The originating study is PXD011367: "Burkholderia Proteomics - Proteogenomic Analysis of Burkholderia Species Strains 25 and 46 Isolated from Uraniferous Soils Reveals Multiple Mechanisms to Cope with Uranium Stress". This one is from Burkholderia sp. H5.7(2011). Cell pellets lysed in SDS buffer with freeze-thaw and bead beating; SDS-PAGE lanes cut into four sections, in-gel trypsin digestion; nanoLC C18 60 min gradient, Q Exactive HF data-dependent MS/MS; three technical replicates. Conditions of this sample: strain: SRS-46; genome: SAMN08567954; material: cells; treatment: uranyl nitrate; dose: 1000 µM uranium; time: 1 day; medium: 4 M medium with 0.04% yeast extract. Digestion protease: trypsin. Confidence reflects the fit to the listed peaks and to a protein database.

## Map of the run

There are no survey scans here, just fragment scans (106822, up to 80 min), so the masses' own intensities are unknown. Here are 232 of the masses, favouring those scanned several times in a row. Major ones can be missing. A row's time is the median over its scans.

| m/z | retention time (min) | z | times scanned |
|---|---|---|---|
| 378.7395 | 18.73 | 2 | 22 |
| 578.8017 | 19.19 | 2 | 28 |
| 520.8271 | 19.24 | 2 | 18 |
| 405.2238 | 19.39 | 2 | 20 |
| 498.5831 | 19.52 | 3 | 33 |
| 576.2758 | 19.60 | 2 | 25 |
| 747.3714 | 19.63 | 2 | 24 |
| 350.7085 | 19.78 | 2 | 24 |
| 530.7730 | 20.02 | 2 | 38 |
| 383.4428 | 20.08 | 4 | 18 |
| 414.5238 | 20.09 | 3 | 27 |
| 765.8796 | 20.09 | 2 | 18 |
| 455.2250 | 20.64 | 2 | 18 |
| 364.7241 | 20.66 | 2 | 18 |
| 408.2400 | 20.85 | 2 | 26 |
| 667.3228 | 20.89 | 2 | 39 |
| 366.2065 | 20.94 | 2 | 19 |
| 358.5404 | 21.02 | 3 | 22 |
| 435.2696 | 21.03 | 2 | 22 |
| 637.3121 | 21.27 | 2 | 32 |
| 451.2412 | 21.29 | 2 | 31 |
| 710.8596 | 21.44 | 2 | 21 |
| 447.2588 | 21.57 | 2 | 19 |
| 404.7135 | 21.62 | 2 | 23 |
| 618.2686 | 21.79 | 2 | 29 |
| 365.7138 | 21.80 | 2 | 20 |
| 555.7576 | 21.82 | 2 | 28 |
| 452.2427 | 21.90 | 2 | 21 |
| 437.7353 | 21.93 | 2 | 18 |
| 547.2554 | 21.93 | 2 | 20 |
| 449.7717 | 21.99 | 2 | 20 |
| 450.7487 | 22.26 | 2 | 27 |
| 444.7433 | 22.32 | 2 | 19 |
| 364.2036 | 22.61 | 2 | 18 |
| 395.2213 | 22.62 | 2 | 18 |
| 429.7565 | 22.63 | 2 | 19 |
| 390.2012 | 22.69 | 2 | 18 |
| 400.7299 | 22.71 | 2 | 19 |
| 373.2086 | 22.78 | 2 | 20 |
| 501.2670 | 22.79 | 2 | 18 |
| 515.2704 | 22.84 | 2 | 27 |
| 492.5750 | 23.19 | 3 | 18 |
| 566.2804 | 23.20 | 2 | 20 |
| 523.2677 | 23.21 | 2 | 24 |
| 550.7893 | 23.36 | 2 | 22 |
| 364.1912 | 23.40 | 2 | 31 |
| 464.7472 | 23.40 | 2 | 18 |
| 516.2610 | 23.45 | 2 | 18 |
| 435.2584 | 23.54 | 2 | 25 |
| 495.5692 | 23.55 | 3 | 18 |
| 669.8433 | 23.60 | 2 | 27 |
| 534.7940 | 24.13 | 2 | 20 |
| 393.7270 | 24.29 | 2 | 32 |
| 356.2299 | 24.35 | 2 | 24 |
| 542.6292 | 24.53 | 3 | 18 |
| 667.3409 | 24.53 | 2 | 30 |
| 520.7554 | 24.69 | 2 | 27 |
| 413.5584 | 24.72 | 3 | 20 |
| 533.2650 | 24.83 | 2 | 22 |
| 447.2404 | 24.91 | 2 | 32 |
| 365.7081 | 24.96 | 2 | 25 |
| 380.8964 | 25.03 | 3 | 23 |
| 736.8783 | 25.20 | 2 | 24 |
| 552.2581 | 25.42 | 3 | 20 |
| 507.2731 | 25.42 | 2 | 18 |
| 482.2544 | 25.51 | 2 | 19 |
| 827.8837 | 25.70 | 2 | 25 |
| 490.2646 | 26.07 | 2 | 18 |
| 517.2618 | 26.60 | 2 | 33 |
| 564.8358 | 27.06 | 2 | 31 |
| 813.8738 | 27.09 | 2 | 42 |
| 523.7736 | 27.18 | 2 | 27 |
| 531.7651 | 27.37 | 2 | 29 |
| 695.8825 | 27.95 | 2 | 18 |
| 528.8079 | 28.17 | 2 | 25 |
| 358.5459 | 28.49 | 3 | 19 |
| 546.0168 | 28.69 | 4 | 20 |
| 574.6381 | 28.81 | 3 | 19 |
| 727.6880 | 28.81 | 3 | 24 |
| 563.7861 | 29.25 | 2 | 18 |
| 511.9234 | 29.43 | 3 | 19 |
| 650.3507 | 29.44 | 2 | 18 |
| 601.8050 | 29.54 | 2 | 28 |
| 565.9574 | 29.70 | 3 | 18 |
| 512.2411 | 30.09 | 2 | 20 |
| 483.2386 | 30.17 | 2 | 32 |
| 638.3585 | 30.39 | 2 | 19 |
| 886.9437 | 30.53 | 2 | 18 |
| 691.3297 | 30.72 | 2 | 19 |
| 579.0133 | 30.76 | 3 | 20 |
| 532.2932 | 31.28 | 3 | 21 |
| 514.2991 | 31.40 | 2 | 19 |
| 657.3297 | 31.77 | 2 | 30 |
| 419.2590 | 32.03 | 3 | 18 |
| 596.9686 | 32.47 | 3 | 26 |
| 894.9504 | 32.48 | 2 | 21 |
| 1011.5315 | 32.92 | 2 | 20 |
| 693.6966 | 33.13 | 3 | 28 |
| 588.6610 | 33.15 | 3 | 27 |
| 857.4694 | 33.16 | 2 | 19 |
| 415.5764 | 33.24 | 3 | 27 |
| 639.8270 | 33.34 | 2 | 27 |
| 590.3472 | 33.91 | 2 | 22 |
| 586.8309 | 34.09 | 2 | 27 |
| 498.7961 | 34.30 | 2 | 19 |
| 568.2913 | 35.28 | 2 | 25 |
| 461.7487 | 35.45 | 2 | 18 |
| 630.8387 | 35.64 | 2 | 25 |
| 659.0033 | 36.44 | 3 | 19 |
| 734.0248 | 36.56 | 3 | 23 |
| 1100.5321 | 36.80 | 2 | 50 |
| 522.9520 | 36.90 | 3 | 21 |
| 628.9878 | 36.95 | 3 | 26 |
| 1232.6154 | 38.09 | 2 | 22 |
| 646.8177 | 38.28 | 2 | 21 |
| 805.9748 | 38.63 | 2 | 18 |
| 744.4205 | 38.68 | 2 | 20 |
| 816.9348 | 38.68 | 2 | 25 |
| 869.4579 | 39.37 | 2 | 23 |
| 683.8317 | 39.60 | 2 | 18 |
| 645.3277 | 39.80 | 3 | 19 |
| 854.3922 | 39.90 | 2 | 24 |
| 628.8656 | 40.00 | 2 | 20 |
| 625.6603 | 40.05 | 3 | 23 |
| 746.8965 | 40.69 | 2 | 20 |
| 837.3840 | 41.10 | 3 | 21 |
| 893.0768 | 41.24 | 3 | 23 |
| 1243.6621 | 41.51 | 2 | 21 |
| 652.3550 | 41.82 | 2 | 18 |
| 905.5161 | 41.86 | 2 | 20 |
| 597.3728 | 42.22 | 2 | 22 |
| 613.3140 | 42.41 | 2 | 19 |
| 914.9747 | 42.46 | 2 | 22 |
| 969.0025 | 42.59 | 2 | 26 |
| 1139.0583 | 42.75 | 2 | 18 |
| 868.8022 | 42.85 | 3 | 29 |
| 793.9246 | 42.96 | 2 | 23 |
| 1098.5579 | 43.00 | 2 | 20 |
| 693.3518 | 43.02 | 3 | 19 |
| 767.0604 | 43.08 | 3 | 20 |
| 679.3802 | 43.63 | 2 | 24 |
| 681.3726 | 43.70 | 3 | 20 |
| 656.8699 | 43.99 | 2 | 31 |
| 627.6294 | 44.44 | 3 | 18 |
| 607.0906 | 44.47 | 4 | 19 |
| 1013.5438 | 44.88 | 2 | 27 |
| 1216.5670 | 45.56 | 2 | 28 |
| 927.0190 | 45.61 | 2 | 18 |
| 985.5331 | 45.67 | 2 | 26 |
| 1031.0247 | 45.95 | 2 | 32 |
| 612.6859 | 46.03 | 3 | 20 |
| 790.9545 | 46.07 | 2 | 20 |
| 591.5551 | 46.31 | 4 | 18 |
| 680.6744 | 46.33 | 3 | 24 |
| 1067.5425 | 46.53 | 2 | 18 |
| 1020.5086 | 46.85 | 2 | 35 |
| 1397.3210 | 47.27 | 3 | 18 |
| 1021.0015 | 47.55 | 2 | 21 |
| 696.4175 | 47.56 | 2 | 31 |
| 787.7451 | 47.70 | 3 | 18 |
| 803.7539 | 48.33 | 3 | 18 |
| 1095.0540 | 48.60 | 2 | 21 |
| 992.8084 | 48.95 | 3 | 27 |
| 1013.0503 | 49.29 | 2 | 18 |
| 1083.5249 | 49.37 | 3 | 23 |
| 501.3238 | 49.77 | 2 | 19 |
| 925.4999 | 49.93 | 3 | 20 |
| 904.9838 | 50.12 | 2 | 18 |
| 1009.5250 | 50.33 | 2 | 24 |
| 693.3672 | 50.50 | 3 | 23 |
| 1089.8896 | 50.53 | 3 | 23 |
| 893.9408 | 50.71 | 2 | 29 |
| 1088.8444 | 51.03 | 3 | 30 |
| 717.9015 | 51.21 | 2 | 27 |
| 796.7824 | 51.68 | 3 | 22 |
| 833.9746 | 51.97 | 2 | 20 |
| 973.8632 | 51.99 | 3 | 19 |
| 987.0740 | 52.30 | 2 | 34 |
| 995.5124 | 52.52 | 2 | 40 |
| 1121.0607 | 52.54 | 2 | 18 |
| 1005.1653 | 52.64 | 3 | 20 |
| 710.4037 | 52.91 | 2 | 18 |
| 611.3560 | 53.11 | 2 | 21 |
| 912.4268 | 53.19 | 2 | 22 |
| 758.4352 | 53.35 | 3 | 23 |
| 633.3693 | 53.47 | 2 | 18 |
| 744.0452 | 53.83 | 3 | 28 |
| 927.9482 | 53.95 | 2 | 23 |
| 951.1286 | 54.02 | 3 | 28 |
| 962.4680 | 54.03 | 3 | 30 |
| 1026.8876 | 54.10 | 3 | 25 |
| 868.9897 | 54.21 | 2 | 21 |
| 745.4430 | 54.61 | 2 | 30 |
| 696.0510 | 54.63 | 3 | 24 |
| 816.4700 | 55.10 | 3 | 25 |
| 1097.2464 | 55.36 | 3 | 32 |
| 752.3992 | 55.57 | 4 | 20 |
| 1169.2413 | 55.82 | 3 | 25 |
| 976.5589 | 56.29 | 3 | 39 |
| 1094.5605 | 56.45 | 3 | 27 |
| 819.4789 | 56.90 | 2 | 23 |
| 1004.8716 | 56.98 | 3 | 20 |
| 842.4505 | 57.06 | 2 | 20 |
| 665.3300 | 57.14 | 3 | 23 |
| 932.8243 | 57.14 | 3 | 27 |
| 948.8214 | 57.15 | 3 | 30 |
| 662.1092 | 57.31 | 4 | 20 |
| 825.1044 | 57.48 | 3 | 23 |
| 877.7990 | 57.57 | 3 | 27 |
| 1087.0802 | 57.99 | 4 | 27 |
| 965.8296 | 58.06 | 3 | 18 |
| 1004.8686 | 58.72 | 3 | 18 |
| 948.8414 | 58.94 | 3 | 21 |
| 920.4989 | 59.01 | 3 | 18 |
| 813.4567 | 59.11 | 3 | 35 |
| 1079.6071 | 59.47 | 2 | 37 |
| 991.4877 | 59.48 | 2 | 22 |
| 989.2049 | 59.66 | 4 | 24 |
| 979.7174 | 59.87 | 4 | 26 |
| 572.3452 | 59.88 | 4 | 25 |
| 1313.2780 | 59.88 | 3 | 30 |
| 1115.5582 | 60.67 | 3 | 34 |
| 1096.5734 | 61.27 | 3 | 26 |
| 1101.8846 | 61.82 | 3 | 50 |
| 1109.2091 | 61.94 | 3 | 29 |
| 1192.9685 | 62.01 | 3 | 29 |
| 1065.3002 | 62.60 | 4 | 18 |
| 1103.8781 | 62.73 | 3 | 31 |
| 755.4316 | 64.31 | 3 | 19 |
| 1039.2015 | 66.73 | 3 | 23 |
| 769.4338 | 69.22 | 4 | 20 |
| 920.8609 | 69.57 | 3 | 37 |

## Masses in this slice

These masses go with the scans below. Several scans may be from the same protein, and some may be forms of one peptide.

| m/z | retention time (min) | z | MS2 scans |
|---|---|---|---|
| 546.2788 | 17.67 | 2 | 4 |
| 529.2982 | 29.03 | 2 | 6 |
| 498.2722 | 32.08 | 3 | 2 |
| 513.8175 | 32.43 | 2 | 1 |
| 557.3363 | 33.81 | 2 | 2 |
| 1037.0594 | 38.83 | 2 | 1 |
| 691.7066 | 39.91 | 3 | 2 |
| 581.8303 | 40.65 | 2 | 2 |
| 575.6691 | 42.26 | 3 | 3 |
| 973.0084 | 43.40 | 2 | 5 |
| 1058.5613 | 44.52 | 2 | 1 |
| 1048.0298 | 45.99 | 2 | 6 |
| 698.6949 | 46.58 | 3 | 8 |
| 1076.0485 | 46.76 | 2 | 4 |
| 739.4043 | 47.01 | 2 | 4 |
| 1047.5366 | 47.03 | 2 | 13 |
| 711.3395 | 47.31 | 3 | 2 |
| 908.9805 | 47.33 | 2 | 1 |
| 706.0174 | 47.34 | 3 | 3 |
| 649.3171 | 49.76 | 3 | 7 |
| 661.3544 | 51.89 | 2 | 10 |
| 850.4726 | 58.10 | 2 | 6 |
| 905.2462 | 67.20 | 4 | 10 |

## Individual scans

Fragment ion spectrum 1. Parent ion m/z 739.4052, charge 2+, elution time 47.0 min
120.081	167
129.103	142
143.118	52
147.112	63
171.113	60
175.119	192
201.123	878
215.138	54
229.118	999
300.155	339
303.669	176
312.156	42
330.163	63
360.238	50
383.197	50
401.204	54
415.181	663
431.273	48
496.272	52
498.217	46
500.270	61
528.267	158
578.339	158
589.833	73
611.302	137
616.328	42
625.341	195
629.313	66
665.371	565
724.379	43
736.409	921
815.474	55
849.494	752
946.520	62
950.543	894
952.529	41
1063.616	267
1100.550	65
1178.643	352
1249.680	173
Top hit: none found

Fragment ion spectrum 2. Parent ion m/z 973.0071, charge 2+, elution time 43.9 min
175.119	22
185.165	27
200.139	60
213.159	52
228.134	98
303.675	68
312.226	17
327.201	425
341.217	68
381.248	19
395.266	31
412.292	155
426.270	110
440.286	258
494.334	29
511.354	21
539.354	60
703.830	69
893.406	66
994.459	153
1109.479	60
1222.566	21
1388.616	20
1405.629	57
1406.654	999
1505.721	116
Top hit: VLNIVPSLDTPTC(cam)ATSTR, probability 0.99
Identified fragments: 175.119 y1; 185.165 a2; 200.139 int(LN-CO); 213.159 b2; 228.134 int(LN); 327.201 b3; 341.217 int(LNI); 412.292 a4; 440.286 b4; 539.354 b5; 703.830 y13(2+); 893.406 y8; 994.459 y9; 1109.479 y10; 1222.566 y11; 1406.654 y13; 1505.721 y14

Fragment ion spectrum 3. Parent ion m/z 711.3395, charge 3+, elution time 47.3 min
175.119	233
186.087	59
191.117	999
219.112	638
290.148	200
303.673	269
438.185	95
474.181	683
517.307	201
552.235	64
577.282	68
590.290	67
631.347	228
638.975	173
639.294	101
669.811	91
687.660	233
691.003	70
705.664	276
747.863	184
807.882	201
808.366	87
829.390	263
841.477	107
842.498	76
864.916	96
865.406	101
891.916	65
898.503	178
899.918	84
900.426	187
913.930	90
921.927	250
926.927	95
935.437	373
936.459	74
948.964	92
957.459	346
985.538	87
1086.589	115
Top hit: AFANAYGVDVTSGPLNGLTAR and a calcium ion in place of two protons (+37.947 Da), position not fixed by the fragments, probability 0.90
Identified fragments: 175.119 y1; 186.087 int(AN); 191.117 a2; 219.112 b2; 290.148 b3; 517.307 y5; 631.347 y6; 669.811 y13(2+); 687.660 y20(3+); 705.664 parent-NH3(3+); 747.863 y15(2+); 829.390 y16(2+); 841.477 y8; 864.916 y17(2+); 898.503 y9; 921.927 y18(2+); 957.459 y19(2+); 985.538 y10; 1086.589 y11

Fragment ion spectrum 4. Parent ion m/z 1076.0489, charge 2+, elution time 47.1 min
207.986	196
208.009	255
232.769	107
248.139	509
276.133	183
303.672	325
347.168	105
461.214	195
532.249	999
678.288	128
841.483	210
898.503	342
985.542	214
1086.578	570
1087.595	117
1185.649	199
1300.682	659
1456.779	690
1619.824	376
Against scan 3, this peptide measures about 19.09 Da heavier. The peaks in common include scan 3's y8, y9, y10 and y11.
Top hit: (cam)-AFANAYGVDVTSGPLNGLTAR, probability 0.70; something unlisted, probability 0.30
Identified fragments: 248.139 a2; 276.133 b2; 347.168 b3; 461.214 b4; 532.249 b5; 678.288 b6-NH3; 841.483 y8; 898.503 y9; 985.542 y10; 1086.578 y11; 1185.649 y12; 1300.682 y13; 1456.779 y15; 1619.824 y16

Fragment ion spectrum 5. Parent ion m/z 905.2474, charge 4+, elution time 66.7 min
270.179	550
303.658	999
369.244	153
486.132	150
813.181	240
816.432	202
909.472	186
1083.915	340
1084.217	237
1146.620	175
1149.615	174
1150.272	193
Top hit: AVVVLDAQDKVIHAELVGEIKDEPNYDAALAALK, probability 0.50; AVVVLDAQDKVIHAQLVGEIKDEPNYDAALAALK via the M+1 peak, probability 0.10; something unlisted, probability 0.40
More than one sequence is compatible with the scan.
Identified fragments for the leading candidate: 270.179 b3; 369.244 b4; 816.432 y15(2+); 909.472 y17(2+); 1083.915 y30(3+); 1146.620 y11

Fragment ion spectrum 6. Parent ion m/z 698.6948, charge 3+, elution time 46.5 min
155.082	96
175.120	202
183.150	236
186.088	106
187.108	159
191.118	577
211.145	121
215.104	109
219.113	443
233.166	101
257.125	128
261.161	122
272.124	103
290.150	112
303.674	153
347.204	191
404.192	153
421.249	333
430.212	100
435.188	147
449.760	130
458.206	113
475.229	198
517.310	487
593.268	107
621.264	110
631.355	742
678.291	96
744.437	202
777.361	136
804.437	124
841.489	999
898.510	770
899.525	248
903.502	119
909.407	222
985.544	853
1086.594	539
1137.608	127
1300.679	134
Against scan 3, this peptide measures about 37.93 Da lighter. The peaks in common include scan 3's b3, y1, y5, y6, y8, y9, y10 and y11.
Top hit: AFANAYGVDVTSGPLNGLTAR, probability 0.99
Identified fragments: 155.082 int(GP); 175.120 y1; 183.150 int(PL-CO); 186.088 int(AN); 187.108 int(VD-CO); 191.118 a2; 211.145 int(PL); 215.104 int(VD); 219.113 b2; 257.125 int(ANA); 272.124 int(GVD); 290.150 b3; 347.204 y3; 404.192 b4; 421.249 y8(2+); 435.188 int(YGVD); 449.760 y9(2+); 458.206 b5-NH3; 475.229 b5; 517.310 y5; 621.264 b6-NH3; 631.355 y6; 678.291 b7-NH3; 744.437 y7; 777.361 b8-NH3; 841.489 y8; 898.510 y9; 909.407 b9; 985.544 y10; 1086.594 y11; 1300.679 y13

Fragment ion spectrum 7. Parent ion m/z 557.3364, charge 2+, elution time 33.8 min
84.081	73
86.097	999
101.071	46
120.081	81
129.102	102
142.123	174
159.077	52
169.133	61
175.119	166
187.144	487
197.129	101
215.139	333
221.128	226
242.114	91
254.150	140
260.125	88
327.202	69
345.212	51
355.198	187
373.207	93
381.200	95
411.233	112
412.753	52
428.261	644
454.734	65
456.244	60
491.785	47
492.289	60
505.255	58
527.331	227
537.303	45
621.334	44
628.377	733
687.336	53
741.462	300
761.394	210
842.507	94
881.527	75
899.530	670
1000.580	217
Top hit: ITGTLTVPVGR, probability 0.99
Identified fragments: 86.097 immonium L/I; 159.077 int(TG); 175.119 y1; 187.144 a2; 197.129 b2-H2O; 215.139 b2; 242.114 int(TGT-H2O); 254.150 b3-H2O; 260.125 int(TGT); 345.212 a4; 355.198 b4-H2O; 373.207 b4; 411.233 y4-NH3; 412.753 y8-H2O(2+); 428.261 y4; 491.785 y10-H2O(2+); 527.331 y5; 628.377 y6; 741.462 y7; 842.507 y8; 881.527 y9-H2O; 899.530 y9; 1000.580 y10

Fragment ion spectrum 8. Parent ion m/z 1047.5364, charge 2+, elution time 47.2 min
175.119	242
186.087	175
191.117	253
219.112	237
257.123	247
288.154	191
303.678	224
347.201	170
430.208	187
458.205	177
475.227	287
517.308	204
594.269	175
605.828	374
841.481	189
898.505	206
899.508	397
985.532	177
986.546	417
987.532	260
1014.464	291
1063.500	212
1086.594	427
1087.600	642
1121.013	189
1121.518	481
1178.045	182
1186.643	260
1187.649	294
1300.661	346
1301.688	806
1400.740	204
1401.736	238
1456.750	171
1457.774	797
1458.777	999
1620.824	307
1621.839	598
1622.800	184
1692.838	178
The same neutral mass as scan 6, in a different charge state. Shared peaks include that scan's y1, y3, y5, y8, y9, y10, y11 and y13.
Top hit: AFANAYGVDVTSGPLNGLTAR, probability 0.99
Identified fragments: 175.119 y1; 191.117 a2; 219.112 b2; 257.123 int(ANA); 288.154 int(VTS); 347.201 y3; 458.205 b5-NH3; 475.227 b5; 517.308 y5; 841.481 y8; 898.505 y9; 985.532 y10; 1086.594 y11; 1300.661 y13; 1456.750 y15

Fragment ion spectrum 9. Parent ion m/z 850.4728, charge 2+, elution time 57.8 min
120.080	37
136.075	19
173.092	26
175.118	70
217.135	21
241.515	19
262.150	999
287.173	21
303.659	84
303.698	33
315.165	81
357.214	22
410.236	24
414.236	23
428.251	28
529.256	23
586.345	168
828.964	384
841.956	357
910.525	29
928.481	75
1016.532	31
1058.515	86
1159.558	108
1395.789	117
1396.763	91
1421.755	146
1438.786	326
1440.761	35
Top hit: TAAAVIRANLDRWSR, probability 0.55; something unlisted, probability 0.45
Identified fragments: 173.092 b2; 175.118 y1; 262.150 y2; 287.173 a4; 315.165 b4; 414.236 b5; 841.956 parent-NH3(2+); 1421.755 b13-NH3; 1438.786 b13

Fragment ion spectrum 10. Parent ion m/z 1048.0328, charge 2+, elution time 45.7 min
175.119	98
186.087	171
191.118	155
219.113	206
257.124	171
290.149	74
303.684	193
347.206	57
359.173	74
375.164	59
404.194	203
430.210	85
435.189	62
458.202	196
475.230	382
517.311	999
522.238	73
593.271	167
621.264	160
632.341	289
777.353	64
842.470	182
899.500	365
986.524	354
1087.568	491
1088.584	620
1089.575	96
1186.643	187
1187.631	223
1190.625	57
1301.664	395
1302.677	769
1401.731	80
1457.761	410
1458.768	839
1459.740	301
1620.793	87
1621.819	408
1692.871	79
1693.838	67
Against scan 6, this peptide measures about 0.99 Da heavier. The peaks in common include that scan's b2, b3, b4, b5, y1, y3 and y5. Moved by the same mass: that scan's y6 to 632.341, y8 to 842.470, y9 to 899.500, y10 to 986.524, y11 to 1087.568.
Top hit: AFANAYGVDVTSGPLN(deam)GLTAR, probability 0.99
Identified fragments: 175.119 y1; 186.087 int(AN); 191.118 a2; 219.113 b2; 257.124 int(ANA); 290.149 b3; 347.206 y3; 404.194 b4; 435.189 int(YGVD); 458.202 b5-NH3; 475.230 b5; 517.311 y5; 621.264 b6-NH3; 632.341 y6; 777.353 b8-NH3; 842.470 y8; 899.500 y9; 986.524 y10; 1087.568 y11; 1186.643 y12; 1301.664 y13; 1457.761 y15

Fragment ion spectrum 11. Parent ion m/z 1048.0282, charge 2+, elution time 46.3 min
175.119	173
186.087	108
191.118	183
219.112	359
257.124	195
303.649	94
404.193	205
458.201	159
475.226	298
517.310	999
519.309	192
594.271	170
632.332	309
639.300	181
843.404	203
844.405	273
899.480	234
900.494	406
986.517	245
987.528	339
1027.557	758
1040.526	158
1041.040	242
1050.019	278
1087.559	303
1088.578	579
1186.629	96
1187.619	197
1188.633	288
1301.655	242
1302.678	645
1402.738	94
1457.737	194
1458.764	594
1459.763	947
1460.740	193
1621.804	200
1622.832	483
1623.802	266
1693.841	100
Same precursor as scan 10. Shared peaks include that scan's y5, y6, y9, y10, y11, y12, y13 and y15.
Top hit: AFANAYGVDVTSGPLN(deam)GLTAR, probability 0.98
Identified fragments: 175.119 y1; 191.118 a2; 219.112 b2; 257.124 int(ANA); 404.193 b4; 458.201 b5-NH3; 475.226 b5; 517.310 y5; 632.332 y6; 899.480 y9; 986.517 y10; 1087.559 y11; 1186.629 y12; 1301.655 y13; 1457.737 y15

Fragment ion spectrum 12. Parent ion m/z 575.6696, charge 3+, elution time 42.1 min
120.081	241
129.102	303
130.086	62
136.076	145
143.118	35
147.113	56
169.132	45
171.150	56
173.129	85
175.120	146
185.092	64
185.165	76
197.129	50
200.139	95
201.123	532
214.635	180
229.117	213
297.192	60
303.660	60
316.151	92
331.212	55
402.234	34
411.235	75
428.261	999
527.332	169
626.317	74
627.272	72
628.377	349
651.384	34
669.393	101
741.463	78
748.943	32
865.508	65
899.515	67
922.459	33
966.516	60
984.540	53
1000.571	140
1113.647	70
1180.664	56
Against scan 7, the neutral mass is about 611.33 Da heavier. The peaks in common include that scan's y1, y4, y5, y6, y7 and y10. Moved by the same mass: scan 7's b4 to 984.540 (b10 here).
Top hit: DLSPAKITGTLTVPVGR, probability 0.99
Identified fragments: 169.132 int(VP-CO); 175.120 y1; 185.092 int(SP); 197.129 int(VP); 200.139 int(AK); 201.123 a2; 214.635 y4(2+); 229.117 b2; 297.192 int(PAK); 316.151 b3; 331.212 y3; 411.235 y4-NH3; 428.261 y4; 527.332 y5; 628.377 y6; 741.463 y7; 748.943 y15(2+); 966.516 b10-H2O; 984.540 b10; 1000.571 y10; 1113.647 y11; 1180.664 b12-H2O

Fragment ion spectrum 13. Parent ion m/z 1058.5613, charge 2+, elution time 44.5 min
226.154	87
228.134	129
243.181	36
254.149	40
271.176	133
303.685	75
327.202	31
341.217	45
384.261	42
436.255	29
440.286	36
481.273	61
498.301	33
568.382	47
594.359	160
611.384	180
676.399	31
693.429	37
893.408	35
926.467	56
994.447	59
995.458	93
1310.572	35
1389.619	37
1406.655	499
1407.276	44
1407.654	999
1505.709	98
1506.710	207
Top hit: K(carb)VLNIVPSLDTPTC(cam)ATSTR, probability 0.40; something unlisted, probability 0.60
Identified fragments: 228.134 int(LN); 243.181 a2; 254.149 b2-NH3; 271.176 b2; 327.202 int(VLN); 341.217 int(LNI); 384.261 b3; 440.286 int(VLNI); 481.273 b4-NH3; 498.301 b4; 594.359 b5-NH3; 611.384 b5; 693.429 b6-NH3; 893.408 y8; 994.447 y9; 1389.619 y13-NH3; 1406.655 y13; 1505.709 y14

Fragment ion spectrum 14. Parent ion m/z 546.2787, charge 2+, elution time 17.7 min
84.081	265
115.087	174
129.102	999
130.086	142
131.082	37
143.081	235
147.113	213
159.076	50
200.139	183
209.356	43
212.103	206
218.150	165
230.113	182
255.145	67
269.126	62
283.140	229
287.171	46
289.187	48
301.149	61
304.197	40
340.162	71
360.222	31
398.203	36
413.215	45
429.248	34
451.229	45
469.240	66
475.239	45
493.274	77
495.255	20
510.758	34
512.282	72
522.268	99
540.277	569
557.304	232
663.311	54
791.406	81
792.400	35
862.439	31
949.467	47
Top hit: (cam)-AGPGTGAYAAAK, probability 0.70; something unlisted, probability 0.30
Identified fragments: 84.081 immonium K-NH3; 129.102 y1-H2O; 130.086 y1-NH3; 147.113 y1; 200.139 y2-H2O; 212.103 int(GPG); 218.150 y2; 230.113 int(TGA); 255.145 a3; 283.140 b3; 289.187 y3; 340.162 b4; 360.222 y4; 791.406 y9-H2O

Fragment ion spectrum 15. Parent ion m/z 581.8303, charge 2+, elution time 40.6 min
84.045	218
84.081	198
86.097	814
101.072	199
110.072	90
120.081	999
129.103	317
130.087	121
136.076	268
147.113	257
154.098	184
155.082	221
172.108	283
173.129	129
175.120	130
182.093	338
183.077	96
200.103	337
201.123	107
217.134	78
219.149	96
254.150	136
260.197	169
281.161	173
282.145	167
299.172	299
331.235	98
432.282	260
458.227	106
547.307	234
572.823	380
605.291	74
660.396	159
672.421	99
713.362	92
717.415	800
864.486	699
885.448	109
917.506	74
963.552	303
Top hit: QAVFGIDTALK, probability 0.99
Identified fragments: 84.045 immonium Q-NH3; 84.081 immonium K-NH3; 86.097 immonium L/I; 101.072 a1; 120.081 immonium F; 129.103 y1-H2O; 130.087 y1-NH3; 147.113 y1; 172.108 a2; 182.093 b2-H2O; 183.077 b2-NH3; 200.103 b2; 260.197 y2; 281.161 b3-H2O; 282.145 b3-NH3; 299.172 b3; 331.235 y3; 432.282 y4; 547.307 y5; 572.823 parent-H2O(2+); 660.396 y6; 713.362 b7-H2O; 717.415 y7; 864.486 y8; 885.448 b9-H2O; 963.552 y9

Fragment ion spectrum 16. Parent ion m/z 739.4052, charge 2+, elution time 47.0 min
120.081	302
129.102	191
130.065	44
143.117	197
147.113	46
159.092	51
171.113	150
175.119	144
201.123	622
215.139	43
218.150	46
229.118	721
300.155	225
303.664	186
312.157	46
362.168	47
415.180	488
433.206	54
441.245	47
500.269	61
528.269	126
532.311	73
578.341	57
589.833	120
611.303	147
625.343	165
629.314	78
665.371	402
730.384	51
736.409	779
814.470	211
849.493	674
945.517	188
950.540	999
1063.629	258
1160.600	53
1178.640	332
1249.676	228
Top hit: no peptide assigned

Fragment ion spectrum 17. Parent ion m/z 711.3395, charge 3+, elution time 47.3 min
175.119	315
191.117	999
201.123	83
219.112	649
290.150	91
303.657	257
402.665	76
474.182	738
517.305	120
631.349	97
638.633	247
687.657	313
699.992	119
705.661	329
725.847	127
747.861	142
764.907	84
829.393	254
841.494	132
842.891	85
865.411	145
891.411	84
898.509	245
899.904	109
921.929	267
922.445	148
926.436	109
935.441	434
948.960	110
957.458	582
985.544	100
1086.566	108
Same precursor as scan 3 and at about the same time. Shared peaks include that scan's y8, y9, y10, y15(2+), y16(2+), y18(2+), y19(2+) and y20(3+).
Top hit: AFANAYGVDVTSGPLNGLTAR with a calcium ion in place of two protons (+37.947 Da) (unlocalised), probability 0.90
Identified fragments: 175.119 y1; 191.117 a2; 201.123 int(VT); 219.112 b2; 290.150 b3; 517.305 y5; 631.349 y6; 687.657 y20(3+); 705.661 parent-NH3(3+); 747.861 y15(2+); 829.393 y16(2+); 841.494 y8; 898.509 y9; 921.929 y18(2+); 948.960 y19-NH3(2+); 957.458 y19(2+); 985.544 y10

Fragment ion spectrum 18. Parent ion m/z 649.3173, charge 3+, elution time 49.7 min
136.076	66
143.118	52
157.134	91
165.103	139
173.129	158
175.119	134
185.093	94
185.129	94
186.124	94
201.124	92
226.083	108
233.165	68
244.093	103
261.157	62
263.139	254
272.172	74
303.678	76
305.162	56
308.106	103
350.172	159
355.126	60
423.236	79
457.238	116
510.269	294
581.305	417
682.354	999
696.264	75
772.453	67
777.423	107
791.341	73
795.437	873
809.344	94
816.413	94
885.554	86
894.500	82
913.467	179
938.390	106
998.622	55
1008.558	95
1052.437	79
Top hit: no confident match

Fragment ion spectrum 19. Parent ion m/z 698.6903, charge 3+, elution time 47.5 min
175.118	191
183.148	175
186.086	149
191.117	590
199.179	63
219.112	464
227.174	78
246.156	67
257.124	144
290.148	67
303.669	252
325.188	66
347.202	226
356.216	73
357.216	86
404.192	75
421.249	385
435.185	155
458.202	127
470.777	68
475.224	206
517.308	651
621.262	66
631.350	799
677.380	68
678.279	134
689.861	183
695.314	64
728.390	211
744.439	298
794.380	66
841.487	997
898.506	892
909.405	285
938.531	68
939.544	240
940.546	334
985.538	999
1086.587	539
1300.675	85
The same neutral mass as scan 8, at another charge and at about the same time. Recurring here: scan 8's y1, y3, y5, y8, y9, y10, y11 and y13.
Top hit: AFANAYGVDVTSGPLNGLTAR, probability 0.99
Identified fragments: 175.118 y1; 186.086 int(AN); 191.117 a2; 219.112 b2; 246.156 y2; 257.124 int(ANA); 290.148 b3; 325.188 int(PLN); 347.202 y3; 404.192 b4; 421.249 y8(2+); 435.185 int(YGVD); 458.202 b5-NH3; 475.224 b5; 517.308 y5; 621.262 b6-NH3; 631.350 y6; 678.279 b7-NH3; 695.314 b7; 744.439 y7; 794.380 b8; 841.487 y8; 898.506 y9; 909.405 b9; 985.538 y10; 1086.587 y11; 1300.675 y13

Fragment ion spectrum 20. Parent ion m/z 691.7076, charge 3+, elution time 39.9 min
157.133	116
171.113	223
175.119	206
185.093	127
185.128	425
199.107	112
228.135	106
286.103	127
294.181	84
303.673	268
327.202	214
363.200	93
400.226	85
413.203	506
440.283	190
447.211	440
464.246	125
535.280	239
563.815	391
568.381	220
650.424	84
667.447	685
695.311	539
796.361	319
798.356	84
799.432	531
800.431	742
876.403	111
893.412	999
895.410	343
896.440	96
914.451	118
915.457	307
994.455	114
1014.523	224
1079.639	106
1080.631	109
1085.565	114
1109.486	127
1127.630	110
Against scan 2, this peptide measures about 128.10 Da heavier. Shared peaks include that scan's y1, y8, y9 and y10. Moved by the same mass: that scan's b4 to 568.381 (b5 here), b5 to 667.447 (b6 here).
Top hit: KVLNIVPSLDTPTC(cam)ATSTR, probability 0.99
Identified fragments: 171.113 int(TP-CO); 175.119 y1; 185.093 int(PS); 199.107 int(TP); 228.135 int(LN); 327.202 int(VLN); 363.200 y3; 413.203 int(PSLD); 440.283 int(VLNI); 447.211 y8(2+); 464.246 y4; 535.280 y5; 568.381 b5; 650.424 b6-NH3; 667.447 b6; 695.311 y6; 796.361 y7; 893.412 y8; 994.455 y9; 1079.639 b10; 1109.486 y10

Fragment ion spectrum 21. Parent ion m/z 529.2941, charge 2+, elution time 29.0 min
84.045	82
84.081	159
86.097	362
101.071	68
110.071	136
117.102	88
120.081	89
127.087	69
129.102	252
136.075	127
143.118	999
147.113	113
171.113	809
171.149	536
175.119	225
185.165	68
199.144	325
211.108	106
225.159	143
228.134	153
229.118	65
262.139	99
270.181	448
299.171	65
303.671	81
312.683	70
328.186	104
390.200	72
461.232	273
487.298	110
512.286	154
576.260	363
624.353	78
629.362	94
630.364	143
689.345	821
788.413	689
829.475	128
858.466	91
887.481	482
Top hit: AVVVLDAQDK, probability 0.90
Identified fragments: 84.045 immonium Q-NH3; 84.081 immonium K-NH3; 86.097 immonium L/I; 101.071 immonium Q; 129.102 y1-H2O; 143.118 a2; 147.113 y1; 171.113 b2; 171.149 int(VV-CO); 199.144 int(VV); 229.118 int(LD); 262.139 y2; 270.181 b3; 328.186 int(VLD); 390.200 y3; 461.232 y4; 576.260 y5; 689.345 y6; 788.413 y7; 887.481 y8

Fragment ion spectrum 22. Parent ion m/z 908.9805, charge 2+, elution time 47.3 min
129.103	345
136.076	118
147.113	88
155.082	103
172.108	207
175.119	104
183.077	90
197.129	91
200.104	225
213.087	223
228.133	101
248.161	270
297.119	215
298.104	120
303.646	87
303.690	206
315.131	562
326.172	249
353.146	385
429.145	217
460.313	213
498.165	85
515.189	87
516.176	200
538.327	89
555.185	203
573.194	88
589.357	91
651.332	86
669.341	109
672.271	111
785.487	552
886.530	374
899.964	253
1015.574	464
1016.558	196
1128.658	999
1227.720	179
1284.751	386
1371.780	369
Top hit: not identified

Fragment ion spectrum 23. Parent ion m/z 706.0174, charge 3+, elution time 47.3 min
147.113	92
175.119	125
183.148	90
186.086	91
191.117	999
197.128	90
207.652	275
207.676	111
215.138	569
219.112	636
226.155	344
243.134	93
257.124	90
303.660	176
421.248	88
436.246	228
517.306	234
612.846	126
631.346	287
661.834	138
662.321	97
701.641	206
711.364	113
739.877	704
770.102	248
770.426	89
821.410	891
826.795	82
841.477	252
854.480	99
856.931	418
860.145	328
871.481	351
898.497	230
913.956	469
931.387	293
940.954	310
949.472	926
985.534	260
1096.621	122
Compared with scan 6, this peptide measures about 21.97 Da heavier. Shared peaks include scan 6's b2, y1, y5, y6, y8, y8(2+), y9 and y10. Shifted by that mass: scan 6's b9 to 931.387.
Top hit: AFANAYGVDVTSGPLNGLTAR, carrying a sodium ion in place of a proton (+21.982 Da) at an undetermined site, probability 0.90
Identified fragments: 175.119 y1; 186.086 int(AN); 191.117 a2; 197.128 int(LT-H2O); 215.138 int(LT); 219.112 b2; 257.124 int(ANA); 421.248 y8(2+); 517.306 y5; 631.346 y6; 661.834 y13(2+); 711.364 y14(2+); 739.877 y15(2+); 821.410 y16(2+); 841.477 y8; 856.931 y17(2+); 898.497 y9; 913.956 y18(2+); 931.387 b9; 940.954 y19-NH3(2+); 949.472 y19(2+); 985.534 y10

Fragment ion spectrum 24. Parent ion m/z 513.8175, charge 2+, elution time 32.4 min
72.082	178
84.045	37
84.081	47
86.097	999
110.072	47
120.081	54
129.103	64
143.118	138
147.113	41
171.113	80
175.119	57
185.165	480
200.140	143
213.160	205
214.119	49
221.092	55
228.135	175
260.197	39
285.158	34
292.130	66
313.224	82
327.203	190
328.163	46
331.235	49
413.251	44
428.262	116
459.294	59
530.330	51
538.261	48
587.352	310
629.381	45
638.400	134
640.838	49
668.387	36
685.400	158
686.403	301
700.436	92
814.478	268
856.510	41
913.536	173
Top hit: IVNIGAGAALK, probability 0.99
Identified fragments: 72.082 immonium V; 84.081 immonium K-NH3; 86.097 immonium L/I; 129.103 y1-H2O; 143.118 int(IG-CO); 147.113 y1; 171.113 int(IG); 185.165 a2; 200.140 int(NI-CO); 213.160 b2; 214.119 int(VN); 228.135 int(NI); 260.197 y2; 285.158 int(NIG); 313.224 y3-H2O; 327.203 b3; 331.235 y3; 459.294 y5; 530.330 y6; 587.352 y7; 700.436 y8; 814.478 y9

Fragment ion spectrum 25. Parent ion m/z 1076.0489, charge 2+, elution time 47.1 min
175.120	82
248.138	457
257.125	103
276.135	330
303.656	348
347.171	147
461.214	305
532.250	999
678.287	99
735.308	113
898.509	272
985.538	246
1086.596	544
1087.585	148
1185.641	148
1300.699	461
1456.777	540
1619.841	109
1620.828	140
Compared with scan 6, the neutral mass is about 57.02 Da heavier. The peaks in common include that scan's y1, y9, y10, y11 and y13. Shifted by that mass: scan 6's b2 to 276.135, b3 to 347.171, b4 to 461.214, b5 to 532.250.
Top hit: (cam)-AFANAYGVDVTSGPLNGLTAR, probability 0.65; something unlisted, probability 0.35
Identified fragments: 175.120 y1; 248.138 a2; 257.125 int(ANA); 276.135 b2; 347.171 b3; 461.214 b4; 532.250 b5; 678.287 b6-NH3; 735.308 b7-NH3; 898.509 y9; 985.538 y10; 1086.596 y11; 1185.641 y12; 1300.699 y13; 1456.777 y15; 1619.841 y16

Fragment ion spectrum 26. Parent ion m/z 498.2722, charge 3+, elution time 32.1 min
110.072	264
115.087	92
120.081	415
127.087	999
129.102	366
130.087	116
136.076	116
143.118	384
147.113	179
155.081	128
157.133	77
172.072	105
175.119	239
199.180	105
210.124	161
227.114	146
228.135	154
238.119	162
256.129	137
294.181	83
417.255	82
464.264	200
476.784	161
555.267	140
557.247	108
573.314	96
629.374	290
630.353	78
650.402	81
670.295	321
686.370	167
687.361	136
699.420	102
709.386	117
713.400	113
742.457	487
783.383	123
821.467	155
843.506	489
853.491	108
Top hit: HLNVPFVGPDNRK, probability 0.90
Identified fragments: 110.072 immonium H; 120.081 immonium F; 129.102 y1-H2O; 130.087 y1-NH3; 147.113 y1; 417.255 y3; 464.264 b4; 686.370 y6

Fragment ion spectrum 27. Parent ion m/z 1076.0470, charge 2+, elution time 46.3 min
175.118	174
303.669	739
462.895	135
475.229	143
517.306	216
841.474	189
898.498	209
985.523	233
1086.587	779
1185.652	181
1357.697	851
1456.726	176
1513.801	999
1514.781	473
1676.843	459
Relative to scan 6, this peptide measures about 57.02 Da heavier. Shared peaks include that scan's b5, y1, y5, y8, y9, y10 and y11. Moved by the same mass: that scan's y13 to 1357.697.
Top hit: AFANAYGVD(cam)VTSGPLNGLTAR, probability 0.90
Identified fragments: 175.118 y1; 475.229 b5; 517.306 y5; 841.474 y8; 898.498 y9; 985.523 y10; 1086.587 y11; 1185.652 y12; 1357.697 y13; 1513.801 y15; 1676.843 y16

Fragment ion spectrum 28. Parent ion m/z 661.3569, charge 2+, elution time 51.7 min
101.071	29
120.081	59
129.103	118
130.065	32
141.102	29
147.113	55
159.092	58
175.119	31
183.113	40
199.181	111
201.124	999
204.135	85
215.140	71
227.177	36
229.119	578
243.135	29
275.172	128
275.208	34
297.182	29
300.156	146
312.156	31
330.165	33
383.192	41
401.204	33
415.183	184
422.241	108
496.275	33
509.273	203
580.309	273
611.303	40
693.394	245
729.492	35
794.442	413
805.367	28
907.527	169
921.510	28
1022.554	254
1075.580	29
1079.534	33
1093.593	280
Top hit: no reliable match

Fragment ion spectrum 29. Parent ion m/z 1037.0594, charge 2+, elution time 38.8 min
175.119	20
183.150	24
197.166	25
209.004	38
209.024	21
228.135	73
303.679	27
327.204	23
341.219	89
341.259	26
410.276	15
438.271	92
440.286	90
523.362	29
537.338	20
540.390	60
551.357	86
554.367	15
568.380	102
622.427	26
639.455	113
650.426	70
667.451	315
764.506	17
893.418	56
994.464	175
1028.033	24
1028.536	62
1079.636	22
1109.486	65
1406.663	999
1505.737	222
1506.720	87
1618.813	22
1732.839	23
The same neutral mass as scan 20, in a different charge state. The peaks in common include that scan's b5, b6, b10, y1, y8, y9 and y10.
Top hit: KVLNIVPSLDTPTC(cam)ATSTR, probability 0.99
Identified fragments: 175.119 y1; 228.135 int(LN); 327.204 int(VLN); 341.219 int(LNI); 341.259 b3; 438.271 b4-NH3; 440.286 int(VLNI); 540.390 a5; 551.357 b5-NH3; 568.380 b5; 639.455 a6; 650.426 b6-NH3; 667.451 b6; 764.506 b7; 893.418 y8; 994.464 y9; 1028.536 parent-NH3(2+); 1079.636 b10; 1109.486 y10; 1406.663 y13; 1505.737 y14; 1618.813 y15; 1732.839 y16

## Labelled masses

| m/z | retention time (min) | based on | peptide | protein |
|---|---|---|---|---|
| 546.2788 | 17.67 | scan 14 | (cam)-AGPGTGAYAAAK (uncertain) | Short-chain dehydrogenase (A0AB73G483), if the peptide is right |
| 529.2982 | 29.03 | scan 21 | AVVVLDAQDK | tpx |
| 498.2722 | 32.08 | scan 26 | HLNVPFVGPDNRK | Sugar ABC transporter substrate-binding protein (A0AB74DDQ6) |
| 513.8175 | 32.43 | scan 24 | IVNIGAGAALK | Short-chain dehydrogenase (A0AB73G483) |
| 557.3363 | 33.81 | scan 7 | ITGTLTVPVGR | asd |
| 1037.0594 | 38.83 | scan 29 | KVLNIVPSLDTPTC(cam)ATSTR | tpx |
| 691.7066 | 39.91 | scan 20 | KVLNIVPSLDTPTC(cam)ATSTR | tpx |
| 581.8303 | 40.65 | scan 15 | QAVFGIDTALK | Sugar ABC transporter substrate-binding protein (A0AB74DDQ6) |
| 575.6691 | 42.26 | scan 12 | DLSPAKITGTLTVPVGR | asd |
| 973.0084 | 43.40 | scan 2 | VLNIVPSLDTPTC(cam)ATSTR | tpx |
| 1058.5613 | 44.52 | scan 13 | K(carb)VLNIVPSLDTPTC(cam)ATSTR (only a guess) | tpx, if the peptide is right |
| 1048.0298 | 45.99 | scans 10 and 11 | AFANAYGVDVTSGPLN(deam)GLTAR | tpx |
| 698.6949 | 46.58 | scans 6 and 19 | AFANAYGVDVTSGPLNGLTAR | tpx |
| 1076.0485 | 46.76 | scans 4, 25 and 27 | AFANAYGVD(cam)VTSGPLNGLTAR | tpx |
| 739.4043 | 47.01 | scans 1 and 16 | unknown | - |
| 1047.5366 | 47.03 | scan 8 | AFANAYGVDVTSGPLNGLTAR | tpx |
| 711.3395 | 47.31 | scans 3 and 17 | AFANAYGVDVTSGPLNGLTAR with a calcium ion in place of two protons (+37.947 Da) (unlocalised) | tpx |
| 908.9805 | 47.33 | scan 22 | unknown | - |
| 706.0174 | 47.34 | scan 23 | AFANAYGVDVTSGPLNGLTAR, carrying a sodium ion in place of a proton (+21.982 Da) at an undetermined site | tpx |
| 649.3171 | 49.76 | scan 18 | unknown | - |
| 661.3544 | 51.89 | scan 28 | unknown | - |
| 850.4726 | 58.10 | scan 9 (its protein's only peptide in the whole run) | TAAAVIRANLDRWSR (uncertain) | Plasmid stabilization protein (A0A1B4PZ60), if the peptide is right (rests on one peptide) |
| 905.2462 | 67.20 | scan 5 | AVVVLDAQDKVIHAELVGEIKDEPNYDAALAALK (only a guess) | tpx, if the peptide is right |

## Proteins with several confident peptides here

- Scans 2, 3, 6, 8, 10, 11, 17, 19, 20, 21, 23, 27 and 29: 4 peptides of Thiol peroxidase (tpx, A0AAQ0JJ39, Burkholderia cepacia). These scans cover residues 47-65 and 113-143 of its 167 residues. Scans 4, 5, 13 and 25 may belong here too.
- Scans 7 and 12: 2 peptides of Aspartate-semialdehyde dehydrogenase (asd, A0A2S8IV01, Burkholderia cepacia). These scans cover residues 319-335 of its 373 residues.
- Scans 15 and 26: 2 peptides of Sugar ABC transporter substrate-binding protein (DF015_11050, A0AB74DDQ6, Burkholderia ubonensis). These scans cover residues 136-148 and 282-292 of its 316 residues.